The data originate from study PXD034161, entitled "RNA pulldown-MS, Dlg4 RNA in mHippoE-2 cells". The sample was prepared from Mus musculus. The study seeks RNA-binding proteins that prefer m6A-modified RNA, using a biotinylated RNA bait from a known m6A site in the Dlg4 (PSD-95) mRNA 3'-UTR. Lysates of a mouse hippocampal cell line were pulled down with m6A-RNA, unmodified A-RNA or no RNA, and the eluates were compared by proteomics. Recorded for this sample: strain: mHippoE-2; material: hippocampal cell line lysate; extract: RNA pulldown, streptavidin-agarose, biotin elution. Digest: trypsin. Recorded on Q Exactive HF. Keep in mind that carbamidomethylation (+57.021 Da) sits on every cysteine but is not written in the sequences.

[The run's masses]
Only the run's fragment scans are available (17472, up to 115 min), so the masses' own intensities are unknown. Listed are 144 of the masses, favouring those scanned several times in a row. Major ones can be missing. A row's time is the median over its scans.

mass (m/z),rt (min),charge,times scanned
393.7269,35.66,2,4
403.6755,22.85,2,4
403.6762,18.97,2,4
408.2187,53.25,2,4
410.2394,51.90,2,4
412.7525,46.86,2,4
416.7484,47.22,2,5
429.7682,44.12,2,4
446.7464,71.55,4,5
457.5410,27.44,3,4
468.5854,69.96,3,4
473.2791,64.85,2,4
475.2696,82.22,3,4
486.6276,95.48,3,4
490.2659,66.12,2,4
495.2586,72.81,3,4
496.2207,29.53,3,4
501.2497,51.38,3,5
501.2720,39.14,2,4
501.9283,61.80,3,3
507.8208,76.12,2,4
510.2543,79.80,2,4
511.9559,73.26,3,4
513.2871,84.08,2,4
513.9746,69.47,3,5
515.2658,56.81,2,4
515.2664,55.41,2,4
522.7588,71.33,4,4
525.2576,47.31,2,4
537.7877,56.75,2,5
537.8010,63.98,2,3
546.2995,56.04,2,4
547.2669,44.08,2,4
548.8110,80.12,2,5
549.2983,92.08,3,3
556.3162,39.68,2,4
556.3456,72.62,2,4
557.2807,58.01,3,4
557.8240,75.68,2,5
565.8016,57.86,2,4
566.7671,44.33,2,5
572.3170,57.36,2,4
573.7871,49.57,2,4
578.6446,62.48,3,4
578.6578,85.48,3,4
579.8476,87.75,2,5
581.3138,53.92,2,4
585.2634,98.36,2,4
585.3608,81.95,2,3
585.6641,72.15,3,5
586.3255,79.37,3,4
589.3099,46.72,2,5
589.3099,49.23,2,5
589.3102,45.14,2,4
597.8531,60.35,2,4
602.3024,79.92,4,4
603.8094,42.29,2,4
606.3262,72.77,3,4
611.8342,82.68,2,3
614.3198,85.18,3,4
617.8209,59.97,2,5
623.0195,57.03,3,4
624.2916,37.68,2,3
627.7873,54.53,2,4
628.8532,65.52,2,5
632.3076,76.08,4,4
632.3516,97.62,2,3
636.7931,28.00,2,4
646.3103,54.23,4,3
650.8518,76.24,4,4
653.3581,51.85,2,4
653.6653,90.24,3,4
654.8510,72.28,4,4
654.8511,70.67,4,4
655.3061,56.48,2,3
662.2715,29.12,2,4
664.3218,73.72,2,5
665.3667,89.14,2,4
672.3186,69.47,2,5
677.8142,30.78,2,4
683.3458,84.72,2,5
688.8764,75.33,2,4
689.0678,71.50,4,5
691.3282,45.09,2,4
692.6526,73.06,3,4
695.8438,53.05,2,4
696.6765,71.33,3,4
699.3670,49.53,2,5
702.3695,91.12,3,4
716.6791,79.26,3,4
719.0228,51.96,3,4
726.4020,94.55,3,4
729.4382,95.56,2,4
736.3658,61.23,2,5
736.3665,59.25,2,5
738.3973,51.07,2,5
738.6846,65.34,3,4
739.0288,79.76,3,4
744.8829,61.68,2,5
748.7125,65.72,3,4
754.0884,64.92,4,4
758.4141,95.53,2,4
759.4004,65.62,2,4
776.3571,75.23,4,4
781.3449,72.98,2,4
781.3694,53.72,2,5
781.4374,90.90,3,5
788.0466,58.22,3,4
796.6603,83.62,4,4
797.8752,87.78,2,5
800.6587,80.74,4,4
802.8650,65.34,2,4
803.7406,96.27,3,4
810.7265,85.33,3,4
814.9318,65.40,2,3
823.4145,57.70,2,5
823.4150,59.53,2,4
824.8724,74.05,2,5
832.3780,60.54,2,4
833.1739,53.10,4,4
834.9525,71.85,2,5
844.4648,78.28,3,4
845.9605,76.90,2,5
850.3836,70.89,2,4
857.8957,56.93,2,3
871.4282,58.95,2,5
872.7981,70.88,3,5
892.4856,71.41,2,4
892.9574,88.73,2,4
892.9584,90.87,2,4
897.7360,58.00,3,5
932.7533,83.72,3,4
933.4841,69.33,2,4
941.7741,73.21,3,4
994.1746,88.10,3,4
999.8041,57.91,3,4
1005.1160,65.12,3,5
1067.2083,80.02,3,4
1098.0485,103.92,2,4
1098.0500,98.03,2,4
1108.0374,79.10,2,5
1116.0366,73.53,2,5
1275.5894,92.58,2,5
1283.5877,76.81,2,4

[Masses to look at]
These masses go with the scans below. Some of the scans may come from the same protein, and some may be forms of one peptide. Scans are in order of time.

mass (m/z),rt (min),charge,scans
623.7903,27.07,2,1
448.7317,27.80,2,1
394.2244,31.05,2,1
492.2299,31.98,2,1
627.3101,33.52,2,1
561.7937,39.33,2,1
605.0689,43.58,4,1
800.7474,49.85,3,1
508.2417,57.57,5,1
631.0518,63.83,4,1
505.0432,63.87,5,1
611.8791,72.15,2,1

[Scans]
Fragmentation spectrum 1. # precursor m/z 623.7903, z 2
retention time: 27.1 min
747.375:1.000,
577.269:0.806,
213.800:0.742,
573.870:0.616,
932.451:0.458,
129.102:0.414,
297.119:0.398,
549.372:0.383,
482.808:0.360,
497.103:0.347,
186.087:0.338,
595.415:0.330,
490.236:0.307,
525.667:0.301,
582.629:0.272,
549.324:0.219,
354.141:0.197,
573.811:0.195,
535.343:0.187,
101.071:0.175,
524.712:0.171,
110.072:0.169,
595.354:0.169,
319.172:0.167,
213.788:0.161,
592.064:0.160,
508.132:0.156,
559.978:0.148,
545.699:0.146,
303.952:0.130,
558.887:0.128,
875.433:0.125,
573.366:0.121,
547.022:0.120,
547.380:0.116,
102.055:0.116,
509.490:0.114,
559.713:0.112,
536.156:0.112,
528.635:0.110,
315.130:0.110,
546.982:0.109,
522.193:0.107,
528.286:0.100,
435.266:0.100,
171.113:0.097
Possible peptides:
1) EGQGQGLSGNSGR	99%
Source protein: Protein Shroom3 (Shroom3, Q9QXN0)
Identified fragments:
| m/z | ion |
|---|---|
| 747.375 | y8 |
| 577.269 | y6 |
| 932.451 | y10 |
| 297.119 | b3-H2O |
| 490.236 | y5 |
| 354.141 | b4-H2O |
| 101.071 | imm(Q) |
| 319.172 | y3 |
| 875.433 | y9 |
| 102.055 | a1 |
| 315.130 | b3 |

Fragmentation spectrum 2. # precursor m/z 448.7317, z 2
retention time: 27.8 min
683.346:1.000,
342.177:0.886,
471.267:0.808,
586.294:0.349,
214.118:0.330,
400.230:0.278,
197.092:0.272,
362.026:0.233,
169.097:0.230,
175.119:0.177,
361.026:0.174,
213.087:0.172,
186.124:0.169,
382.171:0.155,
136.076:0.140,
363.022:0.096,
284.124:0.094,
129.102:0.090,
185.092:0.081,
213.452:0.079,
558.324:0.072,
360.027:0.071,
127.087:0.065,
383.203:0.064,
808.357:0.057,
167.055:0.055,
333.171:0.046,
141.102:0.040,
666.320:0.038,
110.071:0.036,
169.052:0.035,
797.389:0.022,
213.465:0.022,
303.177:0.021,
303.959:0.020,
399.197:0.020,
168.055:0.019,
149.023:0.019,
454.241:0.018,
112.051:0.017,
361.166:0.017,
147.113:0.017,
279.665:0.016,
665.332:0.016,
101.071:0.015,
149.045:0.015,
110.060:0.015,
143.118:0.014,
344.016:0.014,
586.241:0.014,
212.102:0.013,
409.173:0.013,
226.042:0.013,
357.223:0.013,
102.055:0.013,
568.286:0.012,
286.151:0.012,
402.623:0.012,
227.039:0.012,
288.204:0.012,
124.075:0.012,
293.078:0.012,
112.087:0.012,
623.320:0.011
Possible peptides:
1) VNPDAPQR	99%
Source protein: Methenyltetrahydrofolate synthase domain-containing protein (Mthfsd, Q3URQ7)
Identified fragments:
| m/z | ion |
|---|---|
| 683.346 | y6 |
| 342.177 | y6++ |
| 471.267 | y4 |
| 586.294 | y5 |
| 214.118 | b2 |
| 400.230 | y3 |
| 197.092 | b2-NH3 |
| 169.097 | int. AP |
| 175.119 | y1 |
| 213.087 | int. PD |
| 186.124 | a2 |
| 284.124 | int. PDA |
| 185.092 | int. PD-CO |
| 383.203 | y3-NH3 |
| 333.171 | y6-H2O++ |
| 141.102 | int. AP-CO |
| 666.320 | y6-NH3 |
| 797.389 | y7 |
| 303.177 | y2 |
| 399.197 | y7++ |
| 454.241 | y4-NH3 |
| 665.332 | y6-H2O |
| 101.071 | imm(Q) |
| 212.102 | int. NP |
| 409.173 | b4-NH3 |
| 568.286 | y5-H2O |
| 286.151 | y2-NH3 |
| 112.087 | imm(R-NH3) |

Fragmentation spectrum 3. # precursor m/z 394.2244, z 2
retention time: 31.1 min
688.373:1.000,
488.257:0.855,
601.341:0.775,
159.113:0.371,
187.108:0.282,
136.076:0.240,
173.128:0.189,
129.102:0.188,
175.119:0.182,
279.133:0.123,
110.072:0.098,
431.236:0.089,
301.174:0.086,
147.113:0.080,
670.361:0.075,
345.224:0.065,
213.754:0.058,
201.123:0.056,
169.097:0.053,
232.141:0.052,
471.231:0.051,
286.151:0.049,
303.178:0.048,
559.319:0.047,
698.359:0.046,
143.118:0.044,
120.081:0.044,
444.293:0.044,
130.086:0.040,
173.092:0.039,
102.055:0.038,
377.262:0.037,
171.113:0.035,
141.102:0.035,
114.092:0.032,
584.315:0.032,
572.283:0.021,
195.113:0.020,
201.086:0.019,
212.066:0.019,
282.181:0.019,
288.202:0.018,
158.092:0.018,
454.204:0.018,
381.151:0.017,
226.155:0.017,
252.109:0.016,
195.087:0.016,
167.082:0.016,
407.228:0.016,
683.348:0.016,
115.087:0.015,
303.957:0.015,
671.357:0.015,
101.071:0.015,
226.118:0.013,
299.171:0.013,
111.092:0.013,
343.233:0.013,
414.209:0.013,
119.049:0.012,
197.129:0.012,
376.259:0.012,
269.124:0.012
Possible peptides:
1) VSLGQQR	99%
Source protein: Methenyltetrahydrofolate synthase domain-containing protein (Mthfsd, Q3URQ7)
Identified fragments:
| m/z | ion |
|---|---|
| 688.373 | y6 |
| 488.257 | y4 |
| 601.341 | y5 |
| 159.113 | a2 |
| 187.108 | b2 |
| 173.128 | int. SL-CO |
| 175.119 | y1 |
| 431.236 | y3 |
| 301.174 | y5++ |
| 670.361 | y6-H2O |
| 201.123 | int. SL |
| 169.097 | b2-H2O |
| 471.231 | y4-NH3 |
| 286.151 | y2-NH3 |
| 303.178 | y2 |
| 143.118 | int. LG-CO |
| 171.113 | int. LG |
| 584.315 | y5-NH3 |
| 282.181 | b3-H2O |
| 158.092 | y1-NH3 |
| 101.071 | imm(Q) |
| 299.171 | int. LGQ |
| 414.209 | y3-NH3 |

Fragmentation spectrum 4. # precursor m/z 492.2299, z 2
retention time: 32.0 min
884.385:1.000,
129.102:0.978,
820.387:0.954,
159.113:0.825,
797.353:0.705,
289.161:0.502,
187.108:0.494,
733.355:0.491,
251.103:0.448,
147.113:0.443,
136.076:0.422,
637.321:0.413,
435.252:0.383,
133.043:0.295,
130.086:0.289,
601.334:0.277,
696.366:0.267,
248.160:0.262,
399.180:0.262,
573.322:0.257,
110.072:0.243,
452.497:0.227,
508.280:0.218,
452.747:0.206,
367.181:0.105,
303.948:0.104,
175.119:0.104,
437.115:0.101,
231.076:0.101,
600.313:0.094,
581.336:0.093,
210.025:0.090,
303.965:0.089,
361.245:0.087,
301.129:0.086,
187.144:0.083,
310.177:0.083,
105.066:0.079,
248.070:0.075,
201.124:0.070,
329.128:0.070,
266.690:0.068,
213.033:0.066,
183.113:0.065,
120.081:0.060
Possible peptides:
1) VSCEM(+15.99)LTK	99%
Source protein: Methenyltetrahydrofolate synthase domain-containing protein (Mthfsd, Q3URQ7)
Identified fragments:
| m/z | ion |
|---|---|
| 884.385 | y7 |
| 129.102 | y1-H2O |
| 820.387 | y7-CH4SO |
| 159.113 | a2 |
| 797.353 | y6 |
| 187.108 | b2 |
| 733.355 | y6-CH4SO |
| 147.113 | y1 |
| 637.321 | y5 |
| 133.043 | imm(C(cam)) |
| 130.086 | y1-NH3 |
| 248.160 | y2 |
| 399.180 | y6++ |
| 573.322 | y5-CH4SO |
| 508.280 | y4 |
| 367.181 | y6-CH4SO++ |
| 437.115 | int. CEM(+15.99) |
| 361.245 | y3 |
| 248.070 | int. SC |
| 329.128 | b3-H2O |

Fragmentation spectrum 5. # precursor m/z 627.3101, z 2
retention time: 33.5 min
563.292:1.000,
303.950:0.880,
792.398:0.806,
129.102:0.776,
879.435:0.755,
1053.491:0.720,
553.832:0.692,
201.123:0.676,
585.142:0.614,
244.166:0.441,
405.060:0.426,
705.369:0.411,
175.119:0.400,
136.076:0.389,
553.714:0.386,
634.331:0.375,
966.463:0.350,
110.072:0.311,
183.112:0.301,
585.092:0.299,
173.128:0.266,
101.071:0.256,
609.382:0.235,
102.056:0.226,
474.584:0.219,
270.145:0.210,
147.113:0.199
Possible peptides:
1) LSSSSSAAPQYR	99%
Source protein: Protein Shroom3 (Shroom3, Q9QXN0)
Identified fragments:
| m/z | ion |
|---|---|
| 563.292 | y4 |
| 792.398 | y7 |
| 879.435 | y8 |
| 1053.491 | y10 |
| 201.123 | b2 |
| 705.369 | y6 |
| 175.119 | y1 |
| 136.076 | imm(Y) |
| 634.331 | y5 |
| 966.463 | y9 |
| 183.112 | b2-H2O |
| 173.128 | a2 |
| 101.071 | imm(Q) |
| 270.145 | b3-H2O |

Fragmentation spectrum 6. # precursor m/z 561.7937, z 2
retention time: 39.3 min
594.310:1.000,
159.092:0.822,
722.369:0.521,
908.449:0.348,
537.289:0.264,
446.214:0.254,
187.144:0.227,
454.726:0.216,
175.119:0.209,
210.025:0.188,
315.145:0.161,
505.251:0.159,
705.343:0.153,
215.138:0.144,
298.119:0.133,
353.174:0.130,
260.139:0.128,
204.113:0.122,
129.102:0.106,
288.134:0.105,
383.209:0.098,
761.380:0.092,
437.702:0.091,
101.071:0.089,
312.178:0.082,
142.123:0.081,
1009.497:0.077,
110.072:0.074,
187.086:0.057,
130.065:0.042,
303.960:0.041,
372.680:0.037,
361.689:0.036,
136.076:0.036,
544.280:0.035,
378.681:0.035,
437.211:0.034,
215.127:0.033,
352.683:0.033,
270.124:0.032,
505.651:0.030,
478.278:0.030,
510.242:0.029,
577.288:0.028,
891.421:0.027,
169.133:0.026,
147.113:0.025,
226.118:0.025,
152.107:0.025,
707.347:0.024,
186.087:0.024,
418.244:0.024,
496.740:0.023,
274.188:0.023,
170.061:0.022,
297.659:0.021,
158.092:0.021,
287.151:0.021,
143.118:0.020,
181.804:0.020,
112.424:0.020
Possible peptides:
1) LTWQGPQHR	99%
Source protein: Methenyltetrahydrofolate synthase domain-containing protein (Mthfsd, Q3URQ7)
Identified fragments:
| m/z | ion |
|---|---|
| 594.310 | y5 |
| 159.092 | imm(W) |
| 722.369 | y6 |
| 908.449 | y7 |
| 537.289 | y4 |
| 446.214 | y7-NH3++ |
| 187.144 | a2 |
| 454.726 | y7++ |
| 175.119 | y1 |
| 315.145 | int. WQ |
| 505.251 | y8++ |
| 705.343 | y6-NH3 |
| 215.138 | b2 |
| 353.174 | y6-NH3++ |
| 260.139 | int. TW-CO |
| 288.134 | int. TW |
| 383.209 | b3-H2O |
| 101.071 | imm(Q) |
| 312.178 | y2 |
| 1009.497 | y8 |
| 110.072 | imm(H) |
| 361.689 | y6++ |
| 270.124 | int. TW-H2O |
| 577.288 | y5-NH3 |
| 891.421 | y7-NH3 |
| 226.118 | int. PQ |
| 186.087 | int. QG |
| 496.740 | y8-NH3++ |
| 297.659 | y5++ |
| 158.092 | y1-NH3 |
| 287.151 | int. WQ-CO |

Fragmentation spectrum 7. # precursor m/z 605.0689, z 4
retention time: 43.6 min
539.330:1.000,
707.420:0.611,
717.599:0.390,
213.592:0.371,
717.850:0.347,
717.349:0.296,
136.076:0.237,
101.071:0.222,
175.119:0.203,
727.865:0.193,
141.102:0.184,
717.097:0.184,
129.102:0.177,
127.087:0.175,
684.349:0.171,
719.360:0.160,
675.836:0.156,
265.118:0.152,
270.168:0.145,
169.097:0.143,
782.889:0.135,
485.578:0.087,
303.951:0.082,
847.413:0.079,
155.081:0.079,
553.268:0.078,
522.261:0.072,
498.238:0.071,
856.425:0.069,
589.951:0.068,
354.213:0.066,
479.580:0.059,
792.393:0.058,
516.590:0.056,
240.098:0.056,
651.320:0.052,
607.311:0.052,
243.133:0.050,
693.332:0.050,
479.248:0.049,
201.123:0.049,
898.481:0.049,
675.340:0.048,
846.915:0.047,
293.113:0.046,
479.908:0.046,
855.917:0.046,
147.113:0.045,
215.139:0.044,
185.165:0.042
Possible peptides:
1) QAGKDVTLRDEPGSQQPAPGPIR	90%
Source protein: Methenyltetrahydrofolate synthase domain-containing protein (Mthfsd, Q3URQ7)
Identified fragments:
| m/z | ion |
|---|---|
| 539.330 | y5 |
| 707.420 | y7 |
| 101.071 | a1 |
| 175.119 | y1 |
| 727.865 | b14++ |
| 141.102 | int. PA-CO |
| 127.087 | int. PG-CO |
| 684.349 | b13++ |
| 675.836 | b13-NH3++ |
| 270.168 | y5++ |
| 169.097 | int. PA |
| 782.889 | b15-H2O++ |
| 485.578 | b14+++ |
| 847.413 | b16-NH3++ |
| 155.081 | int. PG |
| 856.425 | b16++ iso1 |
| 354.213 | y7++ |
| 240.098 | b3-NH3 |
| 607.311 | b11++ |
| 201.123 | int. VT |
| 675.340 | b13-H2O++ |
| 846.915 | b16-H2O++ |
| 855.917 | b16++ |
| 215.139 | int. TL |

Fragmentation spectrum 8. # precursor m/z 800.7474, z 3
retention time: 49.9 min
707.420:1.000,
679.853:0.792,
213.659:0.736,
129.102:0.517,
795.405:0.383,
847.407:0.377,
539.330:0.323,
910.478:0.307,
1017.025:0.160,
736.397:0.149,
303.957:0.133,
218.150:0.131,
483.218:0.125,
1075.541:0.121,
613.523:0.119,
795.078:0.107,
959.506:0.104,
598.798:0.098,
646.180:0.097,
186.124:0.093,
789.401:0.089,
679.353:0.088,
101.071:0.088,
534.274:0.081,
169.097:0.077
Compared with scan 7, this peptide measures about 17.03 Da lighter. Recurring here: that scan's y5 and y7. Shifted by that mass, divided by the ion's charge: scan 7's b11++ to 598.798, b16++ to 847.407.
Possible peptides:
1) (-17.03)-QAGKDVTLRDEPGSQQPAPGPIR	90%
Source protein: Methenyltetrahydrofolate synthase domain-containing protein (Mthfsd, Q3URQ7)
Identified fragments:
| m/z | ion |
|---|---|
| 707.420 | y7 |
| 847.407 | b16++ |
| 539.330 | y5 |
| 1017.025 | y19++ |
| 483.218 | b5 |
| 795.078 | prec-NH3+++ |
| 959.506 | y18++ |
| 598.798 | b11++ |
| 101.071 | imm(Q) |
| 534.274 | b10++ |

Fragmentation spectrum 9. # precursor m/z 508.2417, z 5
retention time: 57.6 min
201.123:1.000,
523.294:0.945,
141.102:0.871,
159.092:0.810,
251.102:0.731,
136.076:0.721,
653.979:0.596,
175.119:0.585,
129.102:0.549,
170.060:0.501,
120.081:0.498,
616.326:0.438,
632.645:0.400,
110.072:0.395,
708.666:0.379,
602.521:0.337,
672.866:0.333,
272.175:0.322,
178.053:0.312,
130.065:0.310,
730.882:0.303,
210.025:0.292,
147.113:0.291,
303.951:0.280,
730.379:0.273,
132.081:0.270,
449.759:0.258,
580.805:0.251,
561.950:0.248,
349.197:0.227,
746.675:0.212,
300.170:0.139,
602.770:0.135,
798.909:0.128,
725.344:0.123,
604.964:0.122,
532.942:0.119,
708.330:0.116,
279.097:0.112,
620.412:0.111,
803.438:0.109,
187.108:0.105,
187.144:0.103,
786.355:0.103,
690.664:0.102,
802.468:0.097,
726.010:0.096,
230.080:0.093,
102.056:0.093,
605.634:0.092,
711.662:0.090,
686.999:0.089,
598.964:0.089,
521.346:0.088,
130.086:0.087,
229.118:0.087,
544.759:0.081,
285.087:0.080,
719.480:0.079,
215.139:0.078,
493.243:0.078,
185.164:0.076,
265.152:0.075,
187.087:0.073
Possible peptides:
1) IWDYM(+15.99)ESHDIADFPRPVHHR	99%
Source protein: Methenyltetrahydrofolate synthase domain-containing protein (Mthfsd, Q3URQ7)
Identified fragments:
| m/z | ion |
|---|---|
| 201.123 | int. DI-CO |
| 523.294 | y8++ |
| 159.092 | imm(W) |
| 251.102 | int. DY-CO |
| 136.076 | imm(Y) |
| 653.979 | y16+++ |
| 175.119 | y1 |
| 120.081 | imm(F) |
| 616.326 | y10++ |
| 110.072 | imm(H) |
| 672.866 | y11++ |
| 272.175 | a2 |
| 730.882 | y12++ iso1 |
| 730.379 | y12++ |
| 449.759 | y7++ |
| 580.805 | y9++ |
| 561.950 | y14+++ |
| 349.197 | y8+++ |
| 746.675 | y18+++ |
| 300.170 | b2 |
| 798.909 | y13++ |
| 604.964 | y15+++ |
| 532.942 | y13+++ |
| 708.330 | y17+++ |
| 279.097 | int. DY |
| 102.056 | imm(E) |
| 229.118 | int. DI |

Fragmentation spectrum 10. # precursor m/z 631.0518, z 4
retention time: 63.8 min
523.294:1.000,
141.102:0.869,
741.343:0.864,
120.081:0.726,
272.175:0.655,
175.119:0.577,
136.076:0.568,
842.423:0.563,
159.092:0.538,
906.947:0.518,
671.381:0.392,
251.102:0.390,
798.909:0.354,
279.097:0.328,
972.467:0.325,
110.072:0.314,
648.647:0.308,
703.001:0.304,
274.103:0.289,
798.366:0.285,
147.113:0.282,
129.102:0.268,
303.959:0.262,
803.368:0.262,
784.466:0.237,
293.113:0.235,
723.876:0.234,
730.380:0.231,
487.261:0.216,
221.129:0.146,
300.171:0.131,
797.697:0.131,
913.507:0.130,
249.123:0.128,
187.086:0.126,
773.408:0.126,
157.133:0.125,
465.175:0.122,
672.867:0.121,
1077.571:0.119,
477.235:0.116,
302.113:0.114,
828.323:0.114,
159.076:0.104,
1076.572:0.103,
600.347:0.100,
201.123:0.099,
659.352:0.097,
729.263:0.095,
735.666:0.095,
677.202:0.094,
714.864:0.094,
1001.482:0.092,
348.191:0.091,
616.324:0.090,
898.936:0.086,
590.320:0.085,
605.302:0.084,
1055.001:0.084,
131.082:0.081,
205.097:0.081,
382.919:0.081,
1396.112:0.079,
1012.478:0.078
Relative to scan 9, this peptide measures about 15.99 Da lighter. Recurring here: scan 9's b2, y1, y8++, y10++, y11++, y12++ and y13++. Shifted by that mass, divided by the ion's charge: that scan's y16+++ to 648.647, y17+++ to 703.001, y18+++ to 741.343.
Possible peptides:
1) IWDYMESHDIADFPRPVHHR	99%
Source protein: Methenyltetrahydrofolate synthase domain-containing protein (Mthfsd, Q3URQ7)
Identified fragments:
| m/z | ion |
|---|---|
| 523.294 | y8++ |
| 741.343 | y18+++ |
| 120.081 | imm(F) |
| 272.175 | a2 |
| 175.119 | y1 |
| 136.076 | imm(Y) |
| 842.423 | y14++ |
| 159.092 | imm(W) |
| 906.947 | y15++ |
| 251.102 | int. DY-CO |
| 798.909 | y13++ |
| 279.097 | int. DY |
| 972.467 | y16++ |
| 110.072 | imm(H) |
| 648.647 | y16+++ |
| 703.001 | y17+++ |
| 803.368 | y19+++ |
| 730.380 | y12++ |
| 487.261 | y12+++ |
| 300.171 | b2 |
| 465.175 | int. WDY |
| 672.867 | y11++ |
| 302.113 | int. WD |
| 616.324 | y10++ |

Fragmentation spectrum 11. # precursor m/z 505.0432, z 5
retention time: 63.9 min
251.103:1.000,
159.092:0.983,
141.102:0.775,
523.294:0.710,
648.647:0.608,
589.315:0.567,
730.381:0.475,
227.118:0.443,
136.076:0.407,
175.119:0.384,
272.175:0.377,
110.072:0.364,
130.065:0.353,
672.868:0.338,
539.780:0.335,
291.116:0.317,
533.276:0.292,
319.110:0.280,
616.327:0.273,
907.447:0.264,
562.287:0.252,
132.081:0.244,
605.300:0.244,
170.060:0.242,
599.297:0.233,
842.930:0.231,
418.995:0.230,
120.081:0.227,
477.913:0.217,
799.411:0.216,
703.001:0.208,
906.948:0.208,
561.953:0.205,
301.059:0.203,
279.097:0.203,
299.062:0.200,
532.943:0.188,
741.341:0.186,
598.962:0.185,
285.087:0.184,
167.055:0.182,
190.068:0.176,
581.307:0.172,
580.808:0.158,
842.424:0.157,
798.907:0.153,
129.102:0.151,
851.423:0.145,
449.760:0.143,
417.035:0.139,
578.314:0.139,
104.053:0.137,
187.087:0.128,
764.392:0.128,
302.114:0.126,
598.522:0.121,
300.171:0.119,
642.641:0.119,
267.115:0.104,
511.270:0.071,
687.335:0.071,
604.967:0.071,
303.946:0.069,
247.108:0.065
The same neutral mass as scan 10, at another charge and at about the same time. The peaks in common include scan 10's y11++, y12++, y13++, y14++, y15++, y16+++, y17+++ and y18+++.
Possible peptides:
1) IWDYMESHDIADFPRPVHHR	99%
Source protein: Methenyltetrahydrofolate synthase domain-containing protein (Mthfsd, Q3URQ7)
Identified fragments:
| m/z | ion |
|---|---|
| 251.103 | int. DY-CO |
| 159.092 | imm(W) |
| 523.294 | y8++ |
| 648.647 | y16+++ |
| 730.381 | y12++ |
| 136.076 | imm(Y) |
| 175.119 | y1 |
| 272.175 | a2 |
| 110.072 | imm(H) |
| 672.868 | y11++ |
| 533.276 | y13+++ iso1 |
| 616.327 | y10++ |
| 907.447 | y15++ iso1 |
| 562.287 | y14+++ iso1 |
| 842.930 | y14++ iso1 |
| 120.081 | imm(F) |
| 799.411 | y13++ iso1 |
| 703.001 | y17+++ |
| 906.948 | y15++ |
| 561.953 | y14+++ |
| 279.097 | int. DY |
| 532.943 | y13+++ |
| 741.341 | y18+++ |
| 581.307 | y9++ iso1 |
| 580.808 | y9++ |
| 842.424 | y14++ |
| 798.907 | y13++ |
| 449.760 | y7++ |
| 104.053 | imm(M) |
| 302.114 | int. WD |
| 300.171 | b2 |
| 604.967 | y15+++ |

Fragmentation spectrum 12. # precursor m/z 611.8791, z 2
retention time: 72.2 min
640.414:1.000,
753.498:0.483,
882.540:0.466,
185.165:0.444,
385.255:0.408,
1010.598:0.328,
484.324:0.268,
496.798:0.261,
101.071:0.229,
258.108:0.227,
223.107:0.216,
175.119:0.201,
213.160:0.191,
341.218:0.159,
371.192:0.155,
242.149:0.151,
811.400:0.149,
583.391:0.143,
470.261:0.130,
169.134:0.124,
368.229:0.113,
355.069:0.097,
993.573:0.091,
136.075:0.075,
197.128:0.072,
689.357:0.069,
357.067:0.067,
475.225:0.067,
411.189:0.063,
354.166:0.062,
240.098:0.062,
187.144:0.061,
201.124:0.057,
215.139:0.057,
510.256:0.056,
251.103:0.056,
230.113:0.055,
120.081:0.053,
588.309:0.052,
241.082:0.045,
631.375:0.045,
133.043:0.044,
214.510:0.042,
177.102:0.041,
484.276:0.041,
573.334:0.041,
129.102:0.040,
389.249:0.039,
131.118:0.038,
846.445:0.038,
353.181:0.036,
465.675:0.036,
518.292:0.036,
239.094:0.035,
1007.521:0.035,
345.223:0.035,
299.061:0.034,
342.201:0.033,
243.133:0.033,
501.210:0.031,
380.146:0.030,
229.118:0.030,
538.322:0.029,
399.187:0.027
Possible peptides:
1) VLQELGVVPLR	99%
Source protein: Methenyltetrahydrofolate synthase domain-containing protein (Mthfsd, Q3URQ7)
Identified fragments:
| m/z | ion |
|---|---|
| 640.414 | y6 |
| 753.498 | y7 |
| 882.540 | y8 |
| 185.165 | a2 |
| 385.255 | y3 |
| 1010.598 | y9 |
| 484.324 | y4 |
| 496.798 | y9-H2O++ |
| 101.071 | imm(Q) |
| 258.108 | int. QE |
| 175.119 | y1 |
| 213.160 | b2 |
| 341.218 | b3 |
| 371.192 | int. LQE |
| 242.149 | int. LQ |
| 583.391 | y5 |
| 470.261 | b4 |
| 169.134 | int. VP-CO |
| 368.229 | y3-NH3 |
| 993.573 | y9-NH3 |
| 197.128 | int. VP |
| 240.098 | int. QE-H2O |
| 215.139 | int. EL-CO |
| 230.113 | int. QE-CO |
| 484.276 | int. LQEL |
| 353.181 | int. LQE-H2O |
| 243.133 | int. EL |

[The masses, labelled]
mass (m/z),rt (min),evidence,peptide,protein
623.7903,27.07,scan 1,EGQGQGLSGNSGR,Shroom3
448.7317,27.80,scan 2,VNPDAPQR,Mthfsd
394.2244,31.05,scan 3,VSLGQQR,Mthfsd
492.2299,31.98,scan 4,VSCEM(+15.99)LTK,Mthfsd
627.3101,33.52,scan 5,LSSSSSAAPQYR,Shroom3
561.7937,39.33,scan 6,LTWQGPQHR,Mthfsd
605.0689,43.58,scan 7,QAGKDVTLRDEPGSQQPAPGPIR,Mthfsd
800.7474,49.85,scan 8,(-17.03)-QAGKDVTLRDEPGSQQPAPGPIR,Mthfsd
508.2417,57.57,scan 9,IWDYM(+15.99)ESHDIADFPRPVHHR,Mthfsd
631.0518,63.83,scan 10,IWDYMESHDIADFPRPVHHR,Mthfsd
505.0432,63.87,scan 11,IWDYMESHDIADFPRPVHHR,Mthfsd
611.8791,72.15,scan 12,VLQELGVVPLR,Mthfsd

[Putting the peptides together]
- Scans 1 and 5: 2 peptides of Protein Shroom3 (Shroom3, Q9QXN0). These scans cover residues 644-656 and 754-765 of its 1986 residues.
- Scans 2, 3, 4, 6, 7, 8, 9, 10, 11 and 12: 7 peptides of Methenyltetrahydrofolate synthase domain-containing protein (Mthfsd, Q3URQ7). These scans cover residues 16-35, 63-70, 227-234, 247-269, 315-334 and 364-370 of its 372 residues.